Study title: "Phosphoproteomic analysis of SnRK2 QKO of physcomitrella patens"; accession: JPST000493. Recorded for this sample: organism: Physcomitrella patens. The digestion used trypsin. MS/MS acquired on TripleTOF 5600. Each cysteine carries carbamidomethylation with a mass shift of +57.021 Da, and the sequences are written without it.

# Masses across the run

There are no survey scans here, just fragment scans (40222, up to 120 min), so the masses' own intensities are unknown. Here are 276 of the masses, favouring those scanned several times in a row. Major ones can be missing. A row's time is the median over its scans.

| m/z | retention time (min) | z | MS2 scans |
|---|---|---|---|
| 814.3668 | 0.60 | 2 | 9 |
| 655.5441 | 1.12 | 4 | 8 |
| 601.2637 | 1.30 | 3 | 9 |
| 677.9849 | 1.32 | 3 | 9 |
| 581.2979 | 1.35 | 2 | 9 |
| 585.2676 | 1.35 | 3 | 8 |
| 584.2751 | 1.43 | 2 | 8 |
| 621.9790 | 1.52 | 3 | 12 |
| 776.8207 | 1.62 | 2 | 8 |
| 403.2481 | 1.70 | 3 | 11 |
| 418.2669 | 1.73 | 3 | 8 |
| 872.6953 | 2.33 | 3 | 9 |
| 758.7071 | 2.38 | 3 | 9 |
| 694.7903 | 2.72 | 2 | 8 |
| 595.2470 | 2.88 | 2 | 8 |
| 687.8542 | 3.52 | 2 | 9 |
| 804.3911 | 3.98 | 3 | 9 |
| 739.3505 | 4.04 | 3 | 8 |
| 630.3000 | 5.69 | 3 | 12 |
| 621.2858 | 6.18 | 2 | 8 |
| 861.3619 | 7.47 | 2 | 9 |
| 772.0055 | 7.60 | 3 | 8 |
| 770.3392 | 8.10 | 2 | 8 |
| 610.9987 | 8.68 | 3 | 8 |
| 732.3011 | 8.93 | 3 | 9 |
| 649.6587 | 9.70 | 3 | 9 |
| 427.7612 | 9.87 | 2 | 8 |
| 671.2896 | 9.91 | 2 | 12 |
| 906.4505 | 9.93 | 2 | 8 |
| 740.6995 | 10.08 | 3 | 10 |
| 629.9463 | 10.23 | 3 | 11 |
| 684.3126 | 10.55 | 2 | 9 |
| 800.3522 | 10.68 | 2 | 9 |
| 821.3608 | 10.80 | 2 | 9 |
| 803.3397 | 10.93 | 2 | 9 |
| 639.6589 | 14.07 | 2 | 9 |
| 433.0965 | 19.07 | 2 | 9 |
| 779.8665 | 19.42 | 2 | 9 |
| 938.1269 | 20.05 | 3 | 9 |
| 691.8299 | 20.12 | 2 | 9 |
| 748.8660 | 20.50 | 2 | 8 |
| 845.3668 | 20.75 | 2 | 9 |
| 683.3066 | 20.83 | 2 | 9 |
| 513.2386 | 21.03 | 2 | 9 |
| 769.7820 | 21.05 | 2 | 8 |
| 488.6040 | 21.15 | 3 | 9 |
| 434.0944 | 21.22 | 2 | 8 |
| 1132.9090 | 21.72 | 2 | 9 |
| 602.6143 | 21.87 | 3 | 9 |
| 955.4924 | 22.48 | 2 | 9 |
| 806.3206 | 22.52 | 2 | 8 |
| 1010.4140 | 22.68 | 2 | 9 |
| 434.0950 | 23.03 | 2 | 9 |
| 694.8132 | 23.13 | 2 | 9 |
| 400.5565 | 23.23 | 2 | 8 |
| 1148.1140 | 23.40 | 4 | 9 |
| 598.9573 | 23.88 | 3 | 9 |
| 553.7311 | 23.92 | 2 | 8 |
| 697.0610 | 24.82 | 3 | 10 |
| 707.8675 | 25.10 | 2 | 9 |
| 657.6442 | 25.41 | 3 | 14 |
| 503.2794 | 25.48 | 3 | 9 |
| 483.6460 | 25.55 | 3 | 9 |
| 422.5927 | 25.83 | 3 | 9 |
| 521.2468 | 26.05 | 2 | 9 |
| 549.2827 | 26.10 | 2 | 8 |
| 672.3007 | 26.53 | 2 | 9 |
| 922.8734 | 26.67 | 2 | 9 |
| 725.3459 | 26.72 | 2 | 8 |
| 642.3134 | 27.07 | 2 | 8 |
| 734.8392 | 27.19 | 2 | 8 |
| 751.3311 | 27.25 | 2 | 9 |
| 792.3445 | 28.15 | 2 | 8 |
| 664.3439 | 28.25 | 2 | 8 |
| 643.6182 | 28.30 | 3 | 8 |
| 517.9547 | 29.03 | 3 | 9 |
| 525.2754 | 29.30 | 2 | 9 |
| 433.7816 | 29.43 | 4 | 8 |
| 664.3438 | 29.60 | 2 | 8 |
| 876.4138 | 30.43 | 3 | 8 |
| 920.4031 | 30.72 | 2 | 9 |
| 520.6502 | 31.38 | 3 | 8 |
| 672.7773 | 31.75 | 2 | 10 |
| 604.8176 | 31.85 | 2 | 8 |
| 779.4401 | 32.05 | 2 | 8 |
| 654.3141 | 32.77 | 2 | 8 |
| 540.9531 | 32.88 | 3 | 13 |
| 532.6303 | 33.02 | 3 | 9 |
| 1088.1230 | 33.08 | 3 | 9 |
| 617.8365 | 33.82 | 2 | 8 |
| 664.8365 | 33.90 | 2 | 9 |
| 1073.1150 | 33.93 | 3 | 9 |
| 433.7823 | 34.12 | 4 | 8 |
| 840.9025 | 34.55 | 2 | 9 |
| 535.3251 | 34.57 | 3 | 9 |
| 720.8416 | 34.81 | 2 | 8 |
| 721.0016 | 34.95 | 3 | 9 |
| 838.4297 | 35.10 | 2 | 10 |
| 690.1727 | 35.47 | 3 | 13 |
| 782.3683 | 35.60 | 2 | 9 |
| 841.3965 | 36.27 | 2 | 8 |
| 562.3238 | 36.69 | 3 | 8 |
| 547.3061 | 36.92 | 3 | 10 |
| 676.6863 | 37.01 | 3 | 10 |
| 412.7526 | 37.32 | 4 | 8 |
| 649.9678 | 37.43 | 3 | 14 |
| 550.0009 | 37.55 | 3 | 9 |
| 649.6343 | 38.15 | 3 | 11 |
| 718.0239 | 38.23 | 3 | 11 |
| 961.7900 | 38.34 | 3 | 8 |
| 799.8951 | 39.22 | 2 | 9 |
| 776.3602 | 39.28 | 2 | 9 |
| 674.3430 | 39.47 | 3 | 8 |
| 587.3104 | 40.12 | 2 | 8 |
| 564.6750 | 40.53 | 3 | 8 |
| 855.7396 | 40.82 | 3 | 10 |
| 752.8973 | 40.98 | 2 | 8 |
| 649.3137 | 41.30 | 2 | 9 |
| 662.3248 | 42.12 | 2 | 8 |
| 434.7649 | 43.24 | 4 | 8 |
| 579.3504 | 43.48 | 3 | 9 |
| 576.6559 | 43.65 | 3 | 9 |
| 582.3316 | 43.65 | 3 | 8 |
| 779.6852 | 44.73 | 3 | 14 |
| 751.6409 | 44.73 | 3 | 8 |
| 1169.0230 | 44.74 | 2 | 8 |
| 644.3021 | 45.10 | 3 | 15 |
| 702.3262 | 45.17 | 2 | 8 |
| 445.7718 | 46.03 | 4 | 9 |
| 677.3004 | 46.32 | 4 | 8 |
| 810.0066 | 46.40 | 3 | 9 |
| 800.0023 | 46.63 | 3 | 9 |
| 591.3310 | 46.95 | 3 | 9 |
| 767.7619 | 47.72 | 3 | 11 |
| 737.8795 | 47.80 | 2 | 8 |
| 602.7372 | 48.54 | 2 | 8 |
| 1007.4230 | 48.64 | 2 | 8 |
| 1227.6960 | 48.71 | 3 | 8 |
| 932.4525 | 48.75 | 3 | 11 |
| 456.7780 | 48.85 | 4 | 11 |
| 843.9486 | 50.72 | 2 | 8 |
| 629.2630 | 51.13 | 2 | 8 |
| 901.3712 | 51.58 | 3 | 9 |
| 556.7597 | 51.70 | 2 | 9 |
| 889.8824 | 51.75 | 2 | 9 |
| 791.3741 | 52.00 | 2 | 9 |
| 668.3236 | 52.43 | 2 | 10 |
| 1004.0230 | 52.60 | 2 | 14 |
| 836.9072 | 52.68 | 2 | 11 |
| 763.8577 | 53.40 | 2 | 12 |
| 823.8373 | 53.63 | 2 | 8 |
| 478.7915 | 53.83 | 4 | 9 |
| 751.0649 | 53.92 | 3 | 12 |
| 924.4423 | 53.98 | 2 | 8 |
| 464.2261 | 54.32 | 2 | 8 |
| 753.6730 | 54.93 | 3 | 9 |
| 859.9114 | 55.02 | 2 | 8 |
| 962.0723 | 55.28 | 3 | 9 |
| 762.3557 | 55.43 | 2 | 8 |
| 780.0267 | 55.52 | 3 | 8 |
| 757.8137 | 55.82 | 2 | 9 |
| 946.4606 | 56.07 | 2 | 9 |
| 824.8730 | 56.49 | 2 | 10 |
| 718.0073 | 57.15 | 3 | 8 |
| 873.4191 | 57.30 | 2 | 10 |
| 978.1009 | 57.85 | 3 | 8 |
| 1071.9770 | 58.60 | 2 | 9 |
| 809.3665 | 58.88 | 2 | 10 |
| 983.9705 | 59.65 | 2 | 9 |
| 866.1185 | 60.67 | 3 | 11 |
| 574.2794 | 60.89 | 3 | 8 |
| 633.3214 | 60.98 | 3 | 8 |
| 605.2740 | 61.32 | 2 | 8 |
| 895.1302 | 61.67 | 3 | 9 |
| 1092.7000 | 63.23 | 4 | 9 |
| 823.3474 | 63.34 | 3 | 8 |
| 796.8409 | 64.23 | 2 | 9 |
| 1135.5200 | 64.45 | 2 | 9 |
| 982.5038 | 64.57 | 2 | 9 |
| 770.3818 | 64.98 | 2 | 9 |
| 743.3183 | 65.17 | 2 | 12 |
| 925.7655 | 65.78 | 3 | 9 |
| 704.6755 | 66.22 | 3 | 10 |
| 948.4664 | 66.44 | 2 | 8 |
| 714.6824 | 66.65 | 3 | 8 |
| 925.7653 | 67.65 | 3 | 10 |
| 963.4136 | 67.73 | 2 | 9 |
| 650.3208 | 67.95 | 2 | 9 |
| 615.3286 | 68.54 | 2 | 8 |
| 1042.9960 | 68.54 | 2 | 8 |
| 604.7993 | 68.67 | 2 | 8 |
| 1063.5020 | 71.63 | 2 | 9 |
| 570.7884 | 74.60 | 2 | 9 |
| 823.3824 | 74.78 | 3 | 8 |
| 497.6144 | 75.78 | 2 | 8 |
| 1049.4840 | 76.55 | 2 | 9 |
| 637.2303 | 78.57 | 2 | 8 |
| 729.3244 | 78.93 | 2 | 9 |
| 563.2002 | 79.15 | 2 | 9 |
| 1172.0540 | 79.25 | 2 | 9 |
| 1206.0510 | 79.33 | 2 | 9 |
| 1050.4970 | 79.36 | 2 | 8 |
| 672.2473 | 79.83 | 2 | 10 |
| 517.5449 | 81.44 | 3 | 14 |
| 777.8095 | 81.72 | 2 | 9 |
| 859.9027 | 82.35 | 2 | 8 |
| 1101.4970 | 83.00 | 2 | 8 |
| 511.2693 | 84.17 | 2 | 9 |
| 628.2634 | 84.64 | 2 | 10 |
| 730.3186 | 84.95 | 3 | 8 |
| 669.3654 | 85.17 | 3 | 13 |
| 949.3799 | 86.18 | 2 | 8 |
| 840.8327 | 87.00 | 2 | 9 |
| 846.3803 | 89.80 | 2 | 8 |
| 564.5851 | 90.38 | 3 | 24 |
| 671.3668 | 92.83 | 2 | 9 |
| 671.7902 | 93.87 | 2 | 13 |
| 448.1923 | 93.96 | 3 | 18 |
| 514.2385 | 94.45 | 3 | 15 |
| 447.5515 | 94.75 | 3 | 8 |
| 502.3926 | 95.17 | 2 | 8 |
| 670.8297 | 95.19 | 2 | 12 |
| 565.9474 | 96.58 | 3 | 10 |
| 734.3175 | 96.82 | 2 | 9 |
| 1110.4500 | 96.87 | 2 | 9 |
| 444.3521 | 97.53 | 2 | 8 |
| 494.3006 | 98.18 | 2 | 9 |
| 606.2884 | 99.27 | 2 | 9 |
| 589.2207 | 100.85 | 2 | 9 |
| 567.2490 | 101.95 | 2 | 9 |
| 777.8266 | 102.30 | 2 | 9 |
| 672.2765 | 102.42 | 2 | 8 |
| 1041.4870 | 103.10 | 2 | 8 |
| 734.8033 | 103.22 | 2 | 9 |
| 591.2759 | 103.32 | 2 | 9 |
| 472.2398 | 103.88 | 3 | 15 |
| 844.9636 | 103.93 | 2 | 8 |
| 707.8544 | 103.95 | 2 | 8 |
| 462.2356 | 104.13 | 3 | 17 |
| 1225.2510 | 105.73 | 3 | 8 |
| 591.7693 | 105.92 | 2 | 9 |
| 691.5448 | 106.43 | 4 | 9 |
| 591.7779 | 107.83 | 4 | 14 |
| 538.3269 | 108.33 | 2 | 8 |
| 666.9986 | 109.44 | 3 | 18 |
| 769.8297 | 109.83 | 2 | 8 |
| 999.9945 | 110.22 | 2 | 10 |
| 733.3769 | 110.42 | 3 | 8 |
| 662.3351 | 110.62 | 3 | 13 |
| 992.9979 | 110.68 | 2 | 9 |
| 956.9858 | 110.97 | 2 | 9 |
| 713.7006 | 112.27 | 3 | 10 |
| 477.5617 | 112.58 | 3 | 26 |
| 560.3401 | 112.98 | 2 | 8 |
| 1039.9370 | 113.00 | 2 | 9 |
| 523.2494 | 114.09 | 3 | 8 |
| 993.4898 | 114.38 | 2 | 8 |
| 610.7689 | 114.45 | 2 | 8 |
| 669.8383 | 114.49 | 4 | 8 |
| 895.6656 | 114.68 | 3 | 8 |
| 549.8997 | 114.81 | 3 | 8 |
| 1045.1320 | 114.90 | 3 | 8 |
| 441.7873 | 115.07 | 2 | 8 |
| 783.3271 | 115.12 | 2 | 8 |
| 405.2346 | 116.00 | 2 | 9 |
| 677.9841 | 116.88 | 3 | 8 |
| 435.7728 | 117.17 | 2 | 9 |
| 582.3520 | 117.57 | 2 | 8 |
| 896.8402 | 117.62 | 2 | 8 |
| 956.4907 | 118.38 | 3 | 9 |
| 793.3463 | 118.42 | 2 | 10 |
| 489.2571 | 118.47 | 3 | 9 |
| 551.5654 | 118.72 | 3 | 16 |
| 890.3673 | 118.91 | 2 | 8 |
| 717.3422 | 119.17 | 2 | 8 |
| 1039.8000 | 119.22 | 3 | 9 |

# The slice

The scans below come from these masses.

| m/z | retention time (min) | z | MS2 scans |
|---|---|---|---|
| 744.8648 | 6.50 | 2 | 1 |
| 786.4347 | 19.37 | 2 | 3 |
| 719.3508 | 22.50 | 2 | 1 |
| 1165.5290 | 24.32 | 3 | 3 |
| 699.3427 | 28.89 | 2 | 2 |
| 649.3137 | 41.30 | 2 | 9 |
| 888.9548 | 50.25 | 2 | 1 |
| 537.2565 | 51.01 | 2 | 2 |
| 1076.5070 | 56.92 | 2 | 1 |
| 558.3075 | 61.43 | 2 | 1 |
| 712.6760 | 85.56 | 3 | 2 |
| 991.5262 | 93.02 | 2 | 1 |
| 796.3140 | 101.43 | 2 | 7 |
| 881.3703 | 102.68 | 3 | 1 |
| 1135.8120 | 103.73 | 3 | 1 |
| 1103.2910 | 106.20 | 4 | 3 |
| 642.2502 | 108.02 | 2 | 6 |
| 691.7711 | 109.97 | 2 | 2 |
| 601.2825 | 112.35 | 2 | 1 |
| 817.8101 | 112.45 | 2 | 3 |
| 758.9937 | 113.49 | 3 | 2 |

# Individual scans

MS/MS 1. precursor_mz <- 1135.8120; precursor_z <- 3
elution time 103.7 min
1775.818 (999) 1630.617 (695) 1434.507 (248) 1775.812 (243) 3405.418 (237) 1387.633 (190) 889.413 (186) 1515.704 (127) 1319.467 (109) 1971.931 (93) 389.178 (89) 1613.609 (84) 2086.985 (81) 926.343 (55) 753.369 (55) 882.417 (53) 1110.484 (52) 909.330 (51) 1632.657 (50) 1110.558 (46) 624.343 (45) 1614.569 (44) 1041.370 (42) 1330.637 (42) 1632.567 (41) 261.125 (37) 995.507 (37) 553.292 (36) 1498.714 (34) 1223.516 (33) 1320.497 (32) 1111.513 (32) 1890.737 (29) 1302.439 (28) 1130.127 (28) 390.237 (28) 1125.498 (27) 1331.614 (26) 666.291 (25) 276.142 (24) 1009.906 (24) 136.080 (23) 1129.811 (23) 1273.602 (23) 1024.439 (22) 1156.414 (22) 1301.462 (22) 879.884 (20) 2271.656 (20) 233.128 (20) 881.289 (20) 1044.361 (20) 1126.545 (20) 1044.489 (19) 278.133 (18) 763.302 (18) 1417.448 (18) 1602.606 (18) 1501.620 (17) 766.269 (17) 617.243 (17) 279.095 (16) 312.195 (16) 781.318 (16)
Suggested sequence: FQEEDNYDDYDPVPYQGGYDLEEAYGSVK
Confidence: firm, 99%
Lower-ranked matches: none close
Annotated peaks:
- 233.128: internal PY-CO
- 261.125: internal PY
- 390.237: y4
- 553.292: y5
- 624.343: y6
- 666.291: internal PYQGGY
- 753.369: y7
- 763.302: b6
- 879.884: y16-NH3^2
- 882.417: y8
- 909.330: b7-NH3
- 926.343: b7
- 995.507: y9
- 1041.370: b8
- 1125.498: y20^2
- 1129.811: precursor-H2O^3
- 1130.127: precursor-NH3^3
- 1156.414: b9
- 1273.602: y11
- 1301.462: b10-H2O
- 1302.439: b10-NH3
- 1319.467: b10
- 1330.637: y12
- 1387.633: y13
- 1417.448: b11-NH3
- 1434.507: b11
- 1515.704: y14
- 1613.609: b13-NH3
- 1630.617: b13
- 1775.812: y16
- 1890.737: b15
- 1971.931: y18
- 2086.985: y19
- 3405.418: precursor

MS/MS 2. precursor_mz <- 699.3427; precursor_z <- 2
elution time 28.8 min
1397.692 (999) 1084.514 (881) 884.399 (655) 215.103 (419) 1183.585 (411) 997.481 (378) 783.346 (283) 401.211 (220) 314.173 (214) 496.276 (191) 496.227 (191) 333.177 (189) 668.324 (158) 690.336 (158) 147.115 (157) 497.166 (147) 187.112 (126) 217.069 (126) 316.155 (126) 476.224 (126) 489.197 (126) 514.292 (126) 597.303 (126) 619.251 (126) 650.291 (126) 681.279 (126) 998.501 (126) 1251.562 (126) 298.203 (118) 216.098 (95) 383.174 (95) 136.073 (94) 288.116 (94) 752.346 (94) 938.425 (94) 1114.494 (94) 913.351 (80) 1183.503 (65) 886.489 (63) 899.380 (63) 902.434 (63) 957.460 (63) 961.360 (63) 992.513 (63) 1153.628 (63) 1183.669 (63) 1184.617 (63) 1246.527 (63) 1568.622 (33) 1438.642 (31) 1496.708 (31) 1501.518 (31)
Suggested sequence: DVVSLTDATYADK
Confidence: firm, 99%
Lower-ranked matches: none close
Annotated peaks:
- 147.115: y1
- 215.103: b2
- 288.116: internal TDA
- 314.173: b3
- 316.155: y3-NH3
- 333.177: y3
- 383.174: y7-H2O^2
- 496.276: b5-H2O
- 514.292: b5
- 668.324: y6
- 690.336: precursor-H2O^2
- 783.346: y7
- 884.399: y8
- 902.434: b9
- 997.481: y9
- 1084.514: y10
- 1183.585: y11
- 1251.562: b12

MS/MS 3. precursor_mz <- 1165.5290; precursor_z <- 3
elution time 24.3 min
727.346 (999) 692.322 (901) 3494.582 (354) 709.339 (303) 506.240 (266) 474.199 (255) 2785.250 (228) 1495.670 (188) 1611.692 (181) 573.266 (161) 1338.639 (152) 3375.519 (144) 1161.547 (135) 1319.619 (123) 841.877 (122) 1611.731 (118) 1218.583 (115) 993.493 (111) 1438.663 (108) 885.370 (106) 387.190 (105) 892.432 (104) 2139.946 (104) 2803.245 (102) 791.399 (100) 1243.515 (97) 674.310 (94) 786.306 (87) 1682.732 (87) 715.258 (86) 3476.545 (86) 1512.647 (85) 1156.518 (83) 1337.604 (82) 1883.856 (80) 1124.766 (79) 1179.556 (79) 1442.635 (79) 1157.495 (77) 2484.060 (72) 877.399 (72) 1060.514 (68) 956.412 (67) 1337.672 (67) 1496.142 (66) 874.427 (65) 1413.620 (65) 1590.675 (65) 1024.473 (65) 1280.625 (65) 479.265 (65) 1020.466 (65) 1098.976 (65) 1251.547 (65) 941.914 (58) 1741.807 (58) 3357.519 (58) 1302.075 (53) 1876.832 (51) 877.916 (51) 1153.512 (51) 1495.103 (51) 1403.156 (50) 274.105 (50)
Suggested sequence: M(+15.99)TPQPGVPAEECGAAVAAESSTGTWTTVWTDGLT
Confidence: firm, 98%
Lower-ranked matches: none close
Annotated peaks:
- 274.105: internal TDG
- 387.190: y4-H2O
- 474.199: b4
- 506.240: y5
- 674.310: y6-H2O
- 692.322: y6
- 709.339: b7-H2O
- 727.346: b7
- 791.399: y7
- 874.427: y8-H2O
- 892.432: y8
- 993.493: y9
- 1024.473: b10
- 1153.512: b11
- 1161.547: y10-H2O
- 1179.556: y10
- 1280.625: y11
- 1319.619: y12-H2O
- 1438.663: y13
- 1512.647: b15
- 1611.731: b16
- 1682.732: b17
- 1741.807: y16
- 1883.856: y18
- 2139.946: b22-H2O
- 2484.060: b25-H2O
- 2785.250: b28-H2O
- 2803.245: b28
- 3357.519: b33-H2O
- 3375.519: b33

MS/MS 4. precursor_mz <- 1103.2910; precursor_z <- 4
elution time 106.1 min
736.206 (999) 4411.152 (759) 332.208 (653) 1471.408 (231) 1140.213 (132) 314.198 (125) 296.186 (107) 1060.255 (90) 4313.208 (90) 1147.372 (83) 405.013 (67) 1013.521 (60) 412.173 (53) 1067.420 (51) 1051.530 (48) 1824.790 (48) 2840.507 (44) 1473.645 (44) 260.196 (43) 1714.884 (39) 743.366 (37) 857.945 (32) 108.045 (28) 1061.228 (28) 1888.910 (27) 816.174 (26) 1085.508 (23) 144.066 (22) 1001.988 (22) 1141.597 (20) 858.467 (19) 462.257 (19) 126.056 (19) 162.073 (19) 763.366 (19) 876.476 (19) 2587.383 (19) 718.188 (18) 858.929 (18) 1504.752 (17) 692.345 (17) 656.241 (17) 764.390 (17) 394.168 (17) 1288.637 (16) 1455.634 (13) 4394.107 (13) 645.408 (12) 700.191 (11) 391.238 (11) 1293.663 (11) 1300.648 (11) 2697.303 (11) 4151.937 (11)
Suggested sequence: NASTGETM(+15.99)ETPLRS(+79.97)PRPVPSTPPPVPISEFQHLATESDLK
Confidence: speculative, 35%
Lower-ranked matches: NASTGETM(+15.99)ET(+79.97)PLRSPRPVPSTPPPVPISEFQHLATESDLK (speculative, 20%); NAS(+79.97)TGETM(+15.99)ETPLRSPRPVPSTPPPVPISEFQHLATESDLK (speculative, 10%); NASTGETM(+15.99)ETPLRSPRPVPST(+79.97)PPPVPISEFQHLATESDLK (speculative, 10%)
Annotated peaks, assuming the first:
- 260.196: y2
- 462.257: y4
- 692.345: y6
- 857.945: y15^2
- 858.467: y8-H2O
- 876.476: y8
- 1013.521: y9
- 1141.597: y10
- 1288.637: y11
- 1293.663: y24^2
- 1473.645: b14-H3PO4
- 1504.752: y13
- 1714.884: y15
- 1824.790: b16

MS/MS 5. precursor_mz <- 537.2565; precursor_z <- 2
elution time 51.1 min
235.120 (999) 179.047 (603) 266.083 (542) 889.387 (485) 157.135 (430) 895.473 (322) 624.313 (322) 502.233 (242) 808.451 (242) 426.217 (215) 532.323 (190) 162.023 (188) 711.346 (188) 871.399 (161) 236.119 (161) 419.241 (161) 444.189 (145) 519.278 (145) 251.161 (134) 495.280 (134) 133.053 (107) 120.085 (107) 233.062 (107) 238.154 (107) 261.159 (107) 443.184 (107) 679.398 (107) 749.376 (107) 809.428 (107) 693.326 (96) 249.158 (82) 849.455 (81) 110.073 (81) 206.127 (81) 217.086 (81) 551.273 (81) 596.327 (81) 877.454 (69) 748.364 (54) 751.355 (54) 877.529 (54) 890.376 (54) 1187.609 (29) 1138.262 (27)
Suggested sequence: ALPHLFESC
Confidence: firm, 99%
Lower-ranked matches: none close
Annotated peaks:
- 110.073: immonium H
- 157.135: a2
- 179.047: y1
- 235.120: internal PH
- 261.159: internal LF
- 266.083: y2
- 419.241: b4
- 532.323: b5
- 624.313: internal PHLFE
- 679.398: b6
- 711.346: internal PHLFES
- 808.451: b7
- 877.454: b8-H2O
- 889.387: y7
- 895.473: b8

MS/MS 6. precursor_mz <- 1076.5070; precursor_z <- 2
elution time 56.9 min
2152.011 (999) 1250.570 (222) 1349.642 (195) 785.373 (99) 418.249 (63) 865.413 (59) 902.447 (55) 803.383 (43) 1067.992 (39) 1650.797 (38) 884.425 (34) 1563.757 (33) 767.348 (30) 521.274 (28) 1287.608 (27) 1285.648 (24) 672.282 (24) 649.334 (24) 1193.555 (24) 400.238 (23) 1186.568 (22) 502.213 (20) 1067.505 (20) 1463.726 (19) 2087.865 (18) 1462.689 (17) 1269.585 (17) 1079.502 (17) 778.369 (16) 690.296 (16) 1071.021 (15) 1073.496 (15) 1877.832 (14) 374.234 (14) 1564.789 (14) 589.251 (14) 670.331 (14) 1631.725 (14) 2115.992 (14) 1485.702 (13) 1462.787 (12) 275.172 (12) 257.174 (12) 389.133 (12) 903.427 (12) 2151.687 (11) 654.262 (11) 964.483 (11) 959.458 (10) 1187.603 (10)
Suggested sequence: DGSELSTIVGNDVSEQM(+15.99)VQK
Confidence: firm, 99%
Lower-ranked matches: none close
Annotated peaks:
- 275.172: y2
- 374.234: y3
- 389.133: b4
- 502.213: b5
- 521.274: y4
- 589.251: b6
- 649.334: y5
- 672.282: b7-H2O
- 690.296: b7
- 778.369: y6
- 785.373: b8-H2O
- 803.383: b8
- 865.413: y7
- 884.425: b9-H2O
- 902.447: b9
- 959.458: b10
- 964.483: y8
- 1067.505: precursor-H2O^2
- 1067.992: precursor-NH3^2
- 1073.496: b11
- 1079.502: y9
- 1186.568: y11-CH4SO
- 1193.555: y10
- 1250.570: y11
- 1269.585: b13-H2O
- 1287.608: b13
- 1349.642: y12
- 1563.757: y14
- 1631.725: b16
- 1650.797: y15
- 1877.832: b18
- 2152.011: precursor

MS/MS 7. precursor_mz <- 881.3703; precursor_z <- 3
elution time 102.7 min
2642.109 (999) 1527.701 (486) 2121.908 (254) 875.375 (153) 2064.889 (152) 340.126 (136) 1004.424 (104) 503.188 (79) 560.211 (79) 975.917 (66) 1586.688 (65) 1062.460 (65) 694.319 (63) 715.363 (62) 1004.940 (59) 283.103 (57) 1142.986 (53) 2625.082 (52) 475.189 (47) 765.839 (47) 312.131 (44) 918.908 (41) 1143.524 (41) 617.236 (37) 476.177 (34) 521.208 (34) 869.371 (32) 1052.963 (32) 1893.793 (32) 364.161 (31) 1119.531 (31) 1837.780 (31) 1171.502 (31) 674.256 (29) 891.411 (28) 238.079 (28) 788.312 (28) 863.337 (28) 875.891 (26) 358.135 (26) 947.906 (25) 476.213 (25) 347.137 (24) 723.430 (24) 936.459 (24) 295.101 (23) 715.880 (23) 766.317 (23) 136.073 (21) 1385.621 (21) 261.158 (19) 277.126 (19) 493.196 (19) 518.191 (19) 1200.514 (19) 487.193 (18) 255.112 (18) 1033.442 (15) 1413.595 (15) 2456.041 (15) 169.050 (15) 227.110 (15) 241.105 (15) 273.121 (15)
Suggested sequence: EGGGGYGGGGGSYGGSGGGGYGSRPSYGDR
Confidence: good, 90%
Lower-ranked matches: none close
Annotated peaks:
- 136.073: immonium Y
- 273.121: y2-NH3
- 283.103: b4-H2O
- 340.126: b5-H2O
- 358.135: b5
- 493.196: y4-NH3
- 503.188: b6-H2O
- 521.208: b6
- 560.211: b7-H2O
- 617.236: b8-H2O
- 674.256: b9-H2O
- 694.319: y6
- 875.375: y18^2
- 918.908: y19^2
- 975.917: y21^2
- 1004.424: y22^2
- 1142.986: y25^2
- 1171.502: y26^2
- 1385.621: y14
- 1586.688: y17
- 1893.793: y20
- 2064.889: y23
- 2121.908: y24
- 2456.041: y28
- 2642.109: precursor

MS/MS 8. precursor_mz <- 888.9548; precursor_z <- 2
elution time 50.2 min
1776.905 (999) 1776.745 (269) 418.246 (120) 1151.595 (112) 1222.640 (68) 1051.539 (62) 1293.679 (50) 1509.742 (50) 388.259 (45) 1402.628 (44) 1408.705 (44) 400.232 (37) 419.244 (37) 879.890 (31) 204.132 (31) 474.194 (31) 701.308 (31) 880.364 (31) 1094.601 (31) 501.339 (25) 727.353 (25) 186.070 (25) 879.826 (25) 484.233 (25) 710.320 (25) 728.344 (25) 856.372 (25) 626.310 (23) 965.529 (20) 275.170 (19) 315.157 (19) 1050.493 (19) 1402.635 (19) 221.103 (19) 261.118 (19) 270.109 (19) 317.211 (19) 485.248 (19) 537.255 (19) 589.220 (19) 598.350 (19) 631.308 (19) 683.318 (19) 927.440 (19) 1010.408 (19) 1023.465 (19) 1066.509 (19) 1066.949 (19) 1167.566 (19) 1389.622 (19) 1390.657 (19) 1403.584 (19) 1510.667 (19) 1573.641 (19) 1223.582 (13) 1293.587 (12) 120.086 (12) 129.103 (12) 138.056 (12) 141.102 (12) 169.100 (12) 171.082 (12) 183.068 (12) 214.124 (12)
Suggested sequence: APVTDAAGEDTFTIIQK
Confidence: firm, 99%
Lower-ranked matches: none close
Annotated peaks:
- 129.103: y1-H2O
- 141.102: a2
- 169.100: b2
- 275.170: y2
- 388.259: y3
- 484.233: b5
- 501.339: y4
- 626.310: b7
- 965.529: y8
- 1151.595: y10
- 1222.640: y11
- 1293.679: y12
- 1390.657: y13-H2O
- 1408.705: y13
- 1509.742: y14
- 1776.905: precursor

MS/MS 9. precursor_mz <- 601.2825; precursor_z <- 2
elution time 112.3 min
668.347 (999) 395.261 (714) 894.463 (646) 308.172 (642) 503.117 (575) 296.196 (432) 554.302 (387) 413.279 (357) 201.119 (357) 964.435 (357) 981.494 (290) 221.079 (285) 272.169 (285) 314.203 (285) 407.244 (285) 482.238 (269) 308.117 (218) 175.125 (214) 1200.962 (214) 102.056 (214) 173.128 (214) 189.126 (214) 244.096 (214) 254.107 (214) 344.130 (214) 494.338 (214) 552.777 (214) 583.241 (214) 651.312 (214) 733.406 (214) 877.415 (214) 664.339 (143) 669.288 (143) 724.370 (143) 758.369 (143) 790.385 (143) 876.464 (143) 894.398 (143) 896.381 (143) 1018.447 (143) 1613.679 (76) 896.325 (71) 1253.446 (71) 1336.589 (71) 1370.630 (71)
Suggested sequence: AVHVFNPESSD
Confidence: good, 90%
Lower-ranked matches: none close
Annotated peaks:
- 102.056: immonium E
- 221.079: y2
- 308.117: y3
- 308.172: b3
- 407.244: b4
- 482.238: b9-H2O^2
- 554.302: b5
- 668.347: b6
- 877.415: b8-NH3
- 894.398: y8
- 894.463: b8
- 964.435: b9-NH3
- 981.494: b9

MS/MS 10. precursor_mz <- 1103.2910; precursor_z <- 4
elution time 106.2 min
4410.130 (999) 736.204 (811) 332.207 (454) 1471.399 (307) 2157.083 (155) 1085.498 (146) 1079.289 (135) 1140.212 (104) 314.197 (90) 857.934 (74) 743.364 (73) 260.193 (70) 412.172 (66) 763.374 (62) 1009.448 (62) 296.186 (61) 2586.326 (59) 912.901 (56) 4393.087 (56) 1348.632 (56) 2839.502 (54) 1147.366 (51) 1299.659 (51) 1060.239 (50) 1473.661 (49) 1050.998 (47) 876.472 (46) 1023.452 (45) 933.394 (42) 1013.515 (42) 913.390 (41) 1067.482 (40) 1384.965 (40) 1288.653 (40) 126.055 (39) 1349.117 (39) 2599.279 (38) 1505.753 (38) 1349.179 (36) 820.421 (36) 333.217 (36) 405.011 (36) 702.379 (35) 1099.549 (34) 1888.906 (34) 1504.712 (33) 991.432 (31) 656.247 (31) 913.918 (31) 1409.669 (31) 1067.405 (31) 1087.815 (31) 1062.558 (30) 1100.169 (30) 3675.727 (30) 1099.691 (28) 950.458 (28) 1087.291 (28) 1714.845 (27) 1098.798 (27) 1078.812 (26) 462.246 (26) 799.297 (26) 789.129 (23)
Suggested sequence: NASTGETM(+15.99)ETPLRS(+79.97)PRPVPSTPPPVPISEFQHLATESDLK
Confidence: tentative, 40%
Lower-ranked matches: NASTGETM(+15.99)ET(+79.97)PLRSPRPVPSTPPPVPISEFQHLATESDLK (speculative, 25%); NAS(+79.97)TGETM(+15.99)ETPLRSPRPVPSTPPPVPISEFQHLATESDLK (speculative, 10%); NAST(+79.97)GETM(+15.99)ETPLRSPRPVPSTPPPVPISEFQHLATESDLK (speculative, 5%)
Annotated peaks, assuming the first:
- 260.193: y2
- 462.246: y4
- 702.379: y19^3
- 763.374: y7
- 857.934: y15^2
- 876.472: y8
- 912.901: b16^2
- 1013.515: y9
- 1078.812: precursor-H3PO4^4
- 1098.798: precursor-H2O^4
- 1288.653: y11
- 1299.659: b25-H3PO4^2
- 1348.632: b25^2
- 1473.661: b14-H3PO4
- 1504.712: y13
- 1714.845: y15
- 2586.326: y24
- 2839.502: y26

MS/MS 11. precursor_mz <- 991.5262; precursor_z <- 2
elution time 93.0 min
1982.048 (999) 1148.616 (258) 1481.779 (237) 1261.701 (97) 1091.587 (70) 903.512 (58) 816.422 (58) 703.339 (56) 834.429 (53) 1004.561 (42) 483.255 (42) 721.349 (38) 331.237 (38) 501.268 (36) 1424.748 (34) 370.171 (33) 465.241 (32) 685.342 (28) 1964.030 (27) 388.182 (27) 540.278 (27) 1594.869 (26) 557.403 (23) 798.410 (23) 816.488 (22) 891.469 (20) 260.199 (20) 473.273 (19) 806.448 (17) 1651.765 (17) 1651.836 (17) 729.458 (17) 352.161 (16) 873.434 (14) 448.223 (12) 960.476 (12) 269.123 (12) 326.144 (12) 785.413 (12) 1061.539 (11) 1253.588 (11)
Suggested sequence: GGATTIGYLGSTSSGDLLAIK
Confidence: firm, 99%
Lower-ranked matches: none close
Annotated peaks:
- 260.199: y2
- 269.123: b4-H2O
- 331.237: y3
- 370.171: b5-H2O
- 388.182: b5
- 473.273: a6
- 483.255: b6-H2O
- 501.268: b6
- 540.278: b7-H2O
- 557.403: y5
- 703.339: b8-H2O
- 721.349: b8
- 729.458: y7
- 816.422: b9-H2O
- 816.488: y8
- 834.429: b9
- 873.434: b10-H2O
- 891.469: b10
- 903.512: y9
- 960.476: b11-H2O
- 1004.561: y10
- 1061.539: b12-H2O
- 1091.587: y11
- 1148.616: y12
- 1253.588: b14
- 1261.701: y13
- 1424.748: y14
- 1481.779: y15
- 1594.869: y16
- 1651.836: b18
- 1982.048: precursor

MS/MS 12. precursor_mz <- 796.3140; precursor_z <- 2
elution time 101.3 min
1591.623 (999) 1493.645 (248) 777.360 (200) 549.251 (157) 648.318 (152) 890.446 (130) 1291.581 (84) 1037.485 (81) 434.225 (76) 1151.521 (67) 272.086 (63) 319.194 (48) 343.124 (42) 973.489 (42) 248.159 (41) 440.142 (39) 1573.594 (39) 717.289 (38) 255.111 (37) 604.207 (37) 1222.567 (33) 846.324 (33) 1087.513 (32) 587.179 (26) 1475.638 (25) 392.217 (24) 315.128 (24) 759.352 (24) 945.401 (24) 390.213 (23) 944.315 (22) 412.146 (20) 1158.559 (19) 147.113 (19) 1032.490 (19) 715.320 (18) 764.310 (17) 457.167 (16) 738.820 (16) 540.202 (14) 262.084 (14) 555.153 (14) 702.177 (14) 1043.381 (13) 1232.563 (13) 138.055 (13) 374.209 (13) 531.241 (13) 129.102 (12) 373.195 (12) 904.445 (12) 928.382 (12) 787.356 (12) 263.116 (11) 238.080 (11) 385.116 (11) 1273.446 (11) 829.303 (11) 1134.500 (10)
Suggested sequence: SDS(+79.97)ANM(+15.99)LEVDDATK
Confidence: good, 85%
Lower-ranked matches: S(+79.97)DSANM(+15.99)LEVDDATK (speculative, 15%)
Annotated peaks, assuming the first:
- 129.102: y1-H2O
- 147.113: y1
- 248.159: y2
- 262.084: internal NM(+15.99)
- 272.086: b3-H3PO4
- 319.194: y3
- 343.124: b4-H3PO4
- 434.225: y4
- 457.167: b5-H3PO4
- 531.241: y5-H2O
- 549.251: y5
- 555.153: b5
- 604.207: b6-H3PO4
- 648.318: y6
- 702.177: b6
- 717.289: b7-H3PO4
- 759.352: y7-H2O
- 764.310: precursor-CH4SO^2
- 777.360: y7
- 846.324: b8-H3PO4
- 890.446: y8
- 944.315: b8
- 945.401: b9-H3PO4
- 973.489: y9-CH4SO
- 1037.485: y9
- 1043.381: b9
- 1134.500: y10-NH3
- 1151.521: y10
- 1158.559: y11-CH4SO
- 1222.567: y11
- 1273.446: b11
- 1291.581: y12-H3PO4
- 1591.623: precursor

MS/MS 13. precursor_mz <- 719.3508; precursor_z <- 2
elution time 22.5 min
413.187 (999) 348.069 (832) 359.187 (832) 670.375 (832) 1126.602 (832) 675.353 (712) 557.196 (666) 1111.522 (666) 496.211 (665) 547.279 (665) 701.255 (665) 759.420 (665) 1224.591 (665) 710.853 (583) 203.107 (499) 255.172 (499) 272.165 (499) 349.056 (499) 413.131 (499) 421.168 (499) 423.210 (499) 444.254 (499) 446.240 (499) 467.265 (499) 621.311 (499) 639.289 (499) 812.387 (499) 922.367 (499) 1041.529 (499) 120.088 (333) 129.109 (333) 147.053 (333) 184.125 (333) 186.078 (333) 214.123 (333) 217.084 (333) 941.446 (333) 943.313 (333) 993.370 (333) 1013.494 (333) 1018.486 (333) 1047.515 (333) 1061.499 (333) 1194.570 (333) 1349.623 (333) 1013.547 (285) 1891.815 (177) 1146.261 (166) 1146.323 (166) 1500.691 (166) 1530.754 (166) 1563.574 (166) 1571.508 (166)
Suggested sequence: VNIS(+79.97)QGLVSTPDK
Confidence: good, 90%
Lower-ranked matches: none close
Annotated peaks:
- 214.123: b2
- 359.187: y3
- 547.279: y5
- 670.375: precursor-H3PO4^2
- 710.853: precursor-NH3^2
- 759.420: y7
- 1013.547: y10-H3PO4
- 1061.499: b10-H2O
- 1111.522: y10
- 1126.602: y11-H3PO4
- 1224.591: y11

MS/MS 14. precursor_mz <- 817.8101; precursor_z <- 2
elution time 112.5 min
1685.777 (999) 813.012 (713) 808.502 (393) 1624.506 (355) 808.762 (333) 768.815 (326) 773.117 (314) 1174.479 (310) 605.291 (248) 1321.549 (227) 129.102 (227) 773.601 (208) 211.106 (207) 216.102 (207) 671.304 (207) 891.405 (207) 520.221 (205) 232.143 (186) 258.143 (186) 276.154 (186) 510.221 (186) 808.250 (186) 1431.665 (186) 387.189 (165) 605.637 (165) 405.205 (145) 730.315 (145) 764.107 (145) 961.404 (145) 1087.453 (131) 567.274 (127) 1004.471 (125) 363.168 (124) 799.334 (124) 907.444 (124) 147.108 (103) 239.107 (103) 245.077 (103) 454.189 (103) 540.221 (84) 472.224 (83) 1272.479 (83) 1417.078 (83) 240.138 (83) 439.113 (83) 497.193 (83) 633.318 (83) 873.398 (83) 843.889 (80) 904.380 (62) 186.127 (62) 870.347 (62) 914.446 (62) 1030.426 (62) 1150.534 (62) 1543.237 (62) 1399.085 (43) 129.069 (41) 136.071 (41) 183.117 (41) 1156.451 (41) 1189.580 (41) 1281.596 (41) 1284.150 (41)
Suggested sequence: TNFSGS(+79.97)GSSGYYDGR
Confidence: firm, 98%
Lower-ranked matches: none close
Annotated peaks:
- 216.102: b2
- 232.143: y2
- 363.168: b3
- 510.221: y4
- 730.315: y6
- 768.815: precursor-H3PO4^2
- 799.334: y7-H2O
- 904.380: y8
- 961.404: y9
- 1030.426: y10-H3PO4
- 1087.453: y11-H3PO4
- 1174.479: y12-H3PO4
- 1321.549: y13-H3PO4

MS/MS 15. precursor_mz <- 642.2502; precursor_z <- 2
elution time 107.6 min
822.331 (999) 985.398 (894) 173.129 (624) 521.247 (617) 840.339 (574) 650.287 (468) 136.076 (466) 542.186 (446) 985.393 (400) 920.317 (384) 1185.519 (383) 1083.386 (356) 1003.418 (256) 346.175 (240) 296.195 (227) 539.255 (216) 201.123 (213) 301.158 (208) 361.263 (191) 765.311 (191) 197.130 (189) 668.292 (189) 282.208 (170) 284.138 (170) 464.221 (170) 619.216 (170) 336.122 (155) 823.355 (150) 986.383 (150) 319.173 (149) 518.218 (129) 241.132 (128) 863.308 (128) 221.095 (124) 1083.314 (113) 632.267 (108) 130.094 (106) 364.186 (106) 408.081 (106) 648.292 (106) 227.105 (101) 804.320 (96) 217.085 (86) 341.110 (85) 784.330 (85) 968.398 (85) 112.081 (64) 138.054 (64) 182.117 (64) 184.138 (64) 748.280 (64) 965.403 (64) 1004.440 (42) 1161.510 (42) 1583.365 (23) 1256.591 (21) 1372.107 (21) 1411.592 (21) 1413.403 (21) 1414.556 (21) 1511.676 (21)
Suggested sequence: SLYGDEGYGS(+79.97)R
Confidence: firm, 99%
Lower-ranked matches: none close
Annotated peaks:
- 136.076: immonium Y
- 173.129: a2
- 201.123: b2
- 301.158: y3-H3PO4
- 336.122: internal YGD
- 346.175: b3-H2O
- 364.186: b3
- 464.221: y4-H3PO4
- 518.218: b5-H2O
- 521.247: y5-H3PO4
- 542.186: y9^2
- 619.216: y5
- 650.287: y6-H3PO4
- 748.280: y6
- 765.311: y7-H3PO4
- 822.331: y8-H3PO4
- 863.308: y7
- 920.317: y8
- 985.398: y9-H3PO4
- 1083.386: y9

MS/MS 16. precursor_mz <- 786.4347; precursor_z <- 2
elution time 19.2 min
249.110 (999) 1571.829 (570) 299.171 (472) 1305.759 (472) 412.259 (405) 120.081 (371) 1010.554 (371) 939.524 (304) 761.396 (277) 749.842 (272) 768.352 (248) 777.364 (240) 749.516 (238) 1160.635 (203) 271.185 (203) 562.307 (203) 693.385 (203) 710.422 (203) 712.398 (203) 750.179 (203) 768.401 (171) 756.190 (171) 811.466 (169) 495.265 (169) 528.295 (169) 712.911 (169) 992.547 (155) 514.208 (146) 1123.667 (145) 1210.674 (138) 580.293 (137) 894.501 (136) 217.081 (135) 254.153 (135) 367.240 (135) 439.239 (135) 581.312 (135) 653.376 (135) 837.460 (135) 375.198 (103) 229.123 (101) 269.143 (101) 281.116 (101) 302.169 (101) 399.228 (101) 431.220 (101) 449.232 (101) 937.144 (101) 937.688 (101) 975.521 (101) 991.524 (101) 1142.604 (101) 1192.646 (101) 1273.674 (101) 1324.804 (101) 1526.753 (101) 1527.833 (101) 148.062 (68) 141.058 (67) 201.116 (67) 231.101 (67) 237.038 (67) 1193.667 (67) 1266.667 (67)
Suggested sequence: NALLGGALTGAALSLTE
Confidence: firm, 99%
Lower-ranked matches: none close
Annotated peaks:
- 148.062: y1
- 231.101: y2-H2O
- 249.110: y2
- 299.171: b3
- 302.169: internal SLT
- 412.259: b4
- 431.220: y4-H2O
- 449.232: y4
- 562.307: y5
- 693.385: b8-NH3
- 710.422: b8
- 761.396: y8
- 811.466: b9
- 939.524: b11
- 975.521: y10
- 992.547: b12-H2O
- 1010.554: b12
- 1123.667: b13
- 1142.604: y13-H2O
- 1160.635: y13
- 1192.646: b14-H2O
- 1193.667: b14-NH3
- 1210.674: b14
- 1305.759: b15-H2O

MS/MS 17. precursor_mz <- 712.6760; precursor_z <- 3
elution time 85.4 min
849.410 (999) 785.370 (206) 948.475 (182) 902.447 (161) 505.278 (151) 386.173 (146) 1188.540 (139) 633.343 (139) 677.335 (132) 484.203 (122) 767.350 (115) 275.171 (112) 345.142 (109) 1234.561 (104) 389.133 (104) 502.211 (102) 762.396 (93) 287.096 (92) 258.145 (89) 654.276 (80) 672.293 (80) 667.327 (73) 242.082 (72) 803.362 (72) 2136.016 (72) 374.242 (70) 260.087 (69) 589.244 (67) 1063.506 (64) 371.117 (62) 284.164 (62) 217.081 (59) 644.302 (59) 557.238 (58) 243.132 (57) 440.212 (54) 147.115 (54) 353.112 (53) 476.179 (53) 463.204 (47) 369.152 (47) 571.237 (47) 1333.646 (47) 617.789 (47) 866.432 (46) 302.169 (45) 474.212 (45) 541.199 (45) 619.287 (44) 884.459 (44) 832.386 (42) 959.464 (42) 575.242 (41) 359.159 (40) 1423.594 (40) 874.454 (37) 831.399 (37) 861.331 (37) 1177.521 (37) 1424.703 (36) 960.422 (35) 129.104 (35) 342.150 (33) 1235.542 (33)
Relative to scan 6, this peptide measures about 15.99 Da lighter. The peaks in common include that scan's b4, b5, b6, b9, b10, y2 and y3. Shifted by that mass: scan 6's y4 to 505.278, y5 to 633.343, y7 to 849.410, y8 to 948.475, y9 to 1063.506.
Suggested sequence: DGSELSTIVGNDVSEQMVQK
Confidence: firm, 99%
Lower-ranked matches: none close
Annotated peaks:
- 147.115: y1
- 217.081: internal SE
- 242.082: b3-H2O
- 243.132: internal EL
- 258.145: y2-NH3
- 260.087: b3
- 275.171: y2
- 287.096: internal GND
- 302.169: internal LST
- 345.142: internal SEQ
- 371.117: b4-H2O
- 374.242: y3
- 389.133: b4
- 476.179: internal SEQM
- 484.203: b5-H2O
- 502.211: b5
- 505.278: y4
- 571.237: b6-H2O
- 589.244: b6
- 617.789: y11^2
- 633.343: y5
- 667.327: y12^2
- 672.293: b7-H2O
- 762.396: y6
- 785.370: b8-H2O
- 803.362: b8
- 831.399: y7-H2O
- 832.386: y7-NH3
- 849.410: y7
- 874.454: y16^2
- 902.447: b9
- 948.475: y8
- 959.464: b10
- 1063.506: y9
- 1188.540: b12
- 1234.561: y11
- 1333.646: y12
- 2136.016: precursor

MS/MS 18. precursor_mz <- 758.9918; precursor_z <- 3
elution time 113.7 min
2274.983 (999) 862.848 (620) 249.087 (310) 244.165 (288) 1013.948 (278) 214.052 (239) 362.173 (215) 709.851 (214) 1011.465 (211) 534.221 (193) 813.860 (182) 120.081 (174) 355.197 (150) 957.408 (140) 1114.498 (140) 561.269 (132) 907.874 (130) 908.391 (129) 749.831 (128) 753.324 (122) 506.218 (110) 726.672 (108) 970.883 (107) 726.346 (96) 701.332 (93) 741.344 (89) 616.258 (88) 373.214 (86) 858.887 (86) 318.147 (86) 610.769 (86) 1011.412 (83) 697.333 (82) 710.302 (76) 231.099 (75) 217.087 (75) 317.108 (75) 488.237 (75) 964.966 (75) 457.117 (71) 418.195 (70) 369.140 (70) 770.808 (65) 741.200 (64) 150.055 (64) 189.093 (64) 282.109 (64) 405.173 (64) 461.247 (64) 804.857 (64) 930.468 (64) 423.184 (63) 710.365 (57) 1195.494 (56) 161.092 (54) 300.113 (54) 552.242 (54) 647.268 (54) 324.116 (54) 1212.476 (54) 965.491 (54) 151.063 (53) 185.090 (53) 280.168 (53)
Suggested sequence: TM(+15.99)LVSNDASKS(+79.97)DEEAIDEPK
Confidence: good, 90%
Lower-ranked matches: none close
Annotated peaks:
- 244.165: y2
- 249.087: b2
- 317.108: internal SND
- 355.197: y3-H2O
- 362.173: b3
- 373.214: y3
- 461.247: b4
- 488.237: y4
- 726.346: precursor-H3PO4^3
- 749.831: y13^2
- 753.324: precursor-NH3^3
- 858.887: y16-H3PO4^2
- 907.874: y16^2
- 957.408: y17^2
- 964.966: y18-H3PO4^2
- 1013.948: y18^2
- 1114.498: y10-H3PO4
- 1212.476: y10
- 2274.983: precursor

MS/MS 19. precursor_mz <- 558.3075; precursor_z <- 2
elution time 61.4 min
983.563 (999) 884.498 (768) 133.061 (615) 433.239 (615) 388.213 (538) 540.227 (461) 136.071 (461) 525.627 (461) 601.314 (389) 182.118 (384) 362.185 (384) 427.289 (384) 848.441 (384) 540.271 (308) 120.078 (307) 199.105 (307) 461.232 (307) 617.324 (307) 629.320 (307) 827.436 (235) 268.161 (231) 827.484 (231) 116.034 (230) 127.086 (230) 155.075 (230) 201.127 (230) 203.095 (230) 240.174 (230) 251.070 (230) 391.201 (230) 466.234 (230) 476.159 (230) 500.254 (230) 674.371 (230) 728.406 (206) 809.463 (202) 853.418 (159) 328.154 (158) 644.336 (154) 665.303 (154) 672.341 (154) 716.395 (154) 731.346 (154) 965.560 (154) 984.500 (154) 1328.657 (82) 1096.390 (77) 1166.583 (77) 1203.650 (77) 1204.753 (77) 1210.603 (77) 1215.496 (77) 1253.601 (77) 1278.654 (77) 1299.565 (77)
Suggested sequence: GPIPTYVVGVN
Confidence: good, 95%
Lower-ranked matches: none close
Annotated peaks:
- 116.034: y1-NH3
- 127.086: a2
- 133.061: y1
- 240.174: a3
- 268.161: b3
- 388.213: y4
- 617.324: internal PTYVVG
- 629.320: b6
- 728.406: b7
- 809.463: b8-H2O
- 848.441: y8
- 884.498: b9
- 965.560: b10-H2O
- 983.563: b10

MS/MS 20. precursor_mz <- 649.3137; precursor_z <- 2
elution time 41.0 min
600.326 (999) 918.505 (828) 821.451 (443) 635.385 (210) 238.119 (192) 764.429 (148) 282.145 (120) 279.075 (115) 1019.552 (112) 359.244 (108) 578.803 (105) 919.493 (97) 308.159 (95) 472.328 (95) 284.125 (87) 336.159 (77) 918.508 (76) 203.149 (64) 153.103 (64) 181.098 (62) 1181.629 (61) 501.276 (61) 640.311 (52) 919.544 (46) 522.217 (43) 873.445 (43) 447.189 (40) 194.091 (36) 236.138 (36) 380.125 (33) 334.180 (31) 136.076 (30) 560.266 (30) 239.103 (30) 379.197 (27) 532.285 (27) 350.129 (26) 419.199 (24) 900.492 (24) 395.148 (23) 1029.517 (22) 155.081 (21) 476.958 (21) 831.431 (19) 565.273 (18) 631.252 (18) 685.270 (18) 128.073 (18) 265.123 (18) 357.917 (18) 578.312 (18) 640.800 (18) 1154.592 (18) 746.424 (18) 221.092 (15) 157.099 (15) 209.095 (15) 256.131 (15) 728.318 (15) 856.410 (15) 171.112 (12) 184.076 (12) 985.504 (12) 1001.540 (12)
Suggested sequence: unassigned

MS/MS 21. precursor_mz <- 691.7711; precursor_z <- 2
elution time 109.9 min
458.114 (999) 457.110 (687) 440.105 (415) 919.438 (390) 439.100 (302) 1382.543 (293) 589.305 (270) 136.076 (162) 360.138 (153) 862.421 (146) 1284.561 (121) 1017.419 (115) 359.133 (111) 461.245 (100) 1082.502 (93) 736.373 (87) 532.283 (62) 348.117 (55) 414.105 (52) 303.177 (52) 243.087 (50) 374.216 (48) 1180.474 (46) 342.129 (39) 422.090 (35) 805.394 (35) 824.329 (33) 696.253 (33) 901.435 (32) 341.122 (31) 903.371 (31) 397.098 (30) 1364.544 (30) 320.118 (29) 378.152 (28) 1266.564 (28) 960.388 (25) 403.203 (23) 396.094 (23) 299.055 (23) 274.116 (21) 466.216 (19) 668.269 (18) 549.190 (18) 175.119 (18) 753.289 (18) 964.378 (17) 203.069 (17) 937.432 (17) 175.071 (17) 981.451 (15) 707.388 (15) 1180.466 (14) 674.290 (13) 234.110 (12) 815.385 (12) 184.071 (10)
Suggested sequence: DSYGGS(+79.97)FGASAGAR
Confidence: firm, 99%
Lower-ranked matches: none close
Annotated peaks:
- 136.076: immonium Y
- 175.071: a2
- 175.119: y1
- 203.069: b2
- 303.177: y3
- 348.117: b3-H2O
- 374.216: y4
- 403.203: y9-H3PO4^2
- 461.245: y5
- 532.283: y6
- 549.190: b6-H3PO4
- 589.305: y7
- 736.373: y8
- 753.289: b8-H3PO4
- 805.394: y9-H3PO4
- 862.421: y10-H3PO4
- 903.371: y9
- 919.438: y11-H3PO4
- 960.388: y10
- 1017.419: y11
- 1082.502: y12-H3PO4
- 1180.474: y12
- 1382.543: precursor

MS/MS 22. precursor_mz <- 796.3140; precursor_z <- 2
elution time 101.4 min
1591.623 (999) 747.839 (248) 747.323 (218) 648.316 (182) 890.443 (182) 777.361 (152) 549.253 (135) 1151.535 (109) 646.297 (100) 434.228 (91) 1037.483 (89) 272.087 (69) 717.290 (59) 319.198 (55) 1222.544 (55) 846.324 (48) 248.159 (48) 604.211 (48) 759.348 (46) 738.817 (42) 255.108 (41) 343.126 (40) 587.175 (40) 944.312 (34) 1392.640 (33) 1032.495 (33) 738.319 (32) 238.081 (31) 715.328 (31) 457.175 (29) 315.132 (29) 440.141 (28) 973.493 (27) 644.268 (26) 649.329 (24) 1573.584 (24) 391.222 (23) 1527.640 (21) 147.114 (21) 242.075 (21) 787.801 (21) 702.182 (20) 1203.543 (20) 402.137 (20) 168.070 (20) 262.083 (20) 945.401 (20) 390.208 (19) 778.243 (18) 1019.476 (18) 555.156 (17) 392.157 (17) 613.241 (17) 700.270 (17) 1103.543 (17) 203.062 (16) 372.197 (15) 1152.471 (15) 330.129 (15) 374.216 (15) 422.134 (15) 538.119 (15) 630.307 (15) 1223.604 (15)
The same precursor as scan 12 and at about the same time. Recurring here: scan 12's y4, y5, y6, y7, y8, y9, y10 and y11.
Suggested sequence: SDS(+79.97)ANM(+15.99)LEVDDATK
Confidence: firm, 98%
Lower-ranked matches: none close
Annotated peaks:
- 147.114: y1
- 248.159: y2
- 272.087: b3-H3PO4
- 319.198: y3
- 330.129: internal VDD
- 343.126: b4-H3PO4
- 434.228: y4
- 457.175: b5-H3PO4
- 538.119: b5-NH3
- 549.253: y5
- 604.211: b6-H3PO4
- 630.307: y6-H2O
- 646.297: y12-H3PO4^2
- 648.316: y6
- 702.182: b6
- 717.290: b7-H3PO4
- 747.323: precursor-H3PO4^2
- 759.348: y7-H2O
- 777.361: y7
- 787.801: precursor-NH3^2
- 846.324: b8-H3PO4
- 890.443: y8
- 944.312: b8
- 945.401: b9-H3PO4
- 973.493: y9-CH4SO
- 1019.476: y9-H2O
- 1037.483: y9
- 1151.535: y10
- 1222.544: y11
- 1591.623: precursor

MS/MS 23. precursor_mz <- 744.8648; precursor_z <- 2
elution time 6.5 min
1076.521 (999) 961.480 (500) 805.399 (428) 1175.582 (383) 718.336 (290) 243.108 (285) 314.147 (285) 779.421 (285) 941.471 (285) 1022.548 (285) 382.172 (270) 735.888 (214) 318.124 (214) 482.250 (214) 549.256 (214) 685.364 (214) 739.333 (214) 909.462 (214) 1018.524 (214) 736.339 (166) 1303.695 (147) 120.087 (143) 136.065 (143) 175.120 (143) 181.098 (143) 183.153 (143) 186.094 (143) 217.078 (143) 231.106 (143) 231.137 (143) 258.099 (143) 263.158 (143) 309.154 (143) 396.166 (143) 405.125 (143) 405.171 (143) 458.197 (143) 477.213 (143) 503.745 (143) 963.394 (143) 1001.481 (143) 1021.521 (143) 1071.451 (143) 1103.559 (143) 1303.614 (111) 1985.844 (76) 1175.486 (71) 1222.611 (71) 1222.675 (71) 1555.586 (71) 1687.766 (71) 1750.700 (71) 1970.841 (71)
Suggested sequence: NAGAVDGVSGIGGVCR
Confidence: good, 90%
Lower-ranked matches: none close
Annotated peaks:
- 175.120: y1
- 243.108: b3
- 314.147: b4
- 318.124: y2-NH3
- 736.339: precursor-NH3^2
- 805.399: y8
- 941.471: b11
- 961.480: y10
- 1076.521: y11
- 1175.582: y12

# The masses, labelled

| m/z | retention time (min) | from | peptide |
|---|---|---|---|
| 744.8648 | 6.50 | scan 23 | NAGAVDGVSGIGGVCR |
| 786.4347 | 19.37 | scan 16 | NALLGGALTGAALSLTE |
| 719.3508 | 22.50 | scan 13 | VNIS(+79.97)QGLVSTPDK |
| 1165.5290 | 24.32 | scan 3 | M(+15.99)TPQPGVPAEECGAAVAAESSTGTWTTVWTDGLT |
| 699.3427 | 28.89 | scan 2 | DVVSLTDATYADK |
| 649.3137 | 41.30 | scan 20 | not assigned |
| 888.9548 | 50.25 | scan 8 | APVTDAAGEDTFTIIQK |
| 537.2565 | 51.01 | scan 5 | ALPHLFESC |
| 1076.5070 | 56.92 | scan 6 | DGSELSTIVGNDVSEQM(+15.99)VQK |
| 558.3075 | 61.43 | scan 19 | GPIPTYVVGVN |
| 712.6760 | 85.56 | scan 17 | DGSELSTIVGNDVSEQMVQK |
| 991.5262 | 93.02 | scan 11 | GGATTIGYLGSTSSGDLLAIK |
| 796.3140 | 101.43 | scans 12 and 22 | SDS(+79.97)ANM(+15.99)LEVDDATK |
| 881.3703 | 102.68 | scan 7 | EGGGGYGGGGGSYGGSGGGGYGSRPSYGDR |
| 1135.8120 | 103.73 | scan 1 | FQEEDNYDDYDPVPYQGGYDLEEAYGSVK |
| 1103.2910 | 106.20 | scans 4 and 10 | NASTGETM(+15.99)ETPLRS(+79.97)PRPVPSTPPPVPISEFQHLATESDLK (only a guess) |
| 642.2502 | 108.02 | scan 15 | SLYGDEGYGS(+79.97)R |
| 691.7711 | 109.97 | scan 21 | DSYGGS(+79.97)FGASAGAR |
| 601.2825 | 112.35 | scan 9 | AVHVFNPESSD |
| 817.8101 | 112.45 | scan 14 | TNFSGS(+79.97)GSSGYYDGR |
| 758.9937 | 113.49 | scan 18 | TM(+15.99)LVSNDASKS(+79.97)DEEAIDEPK |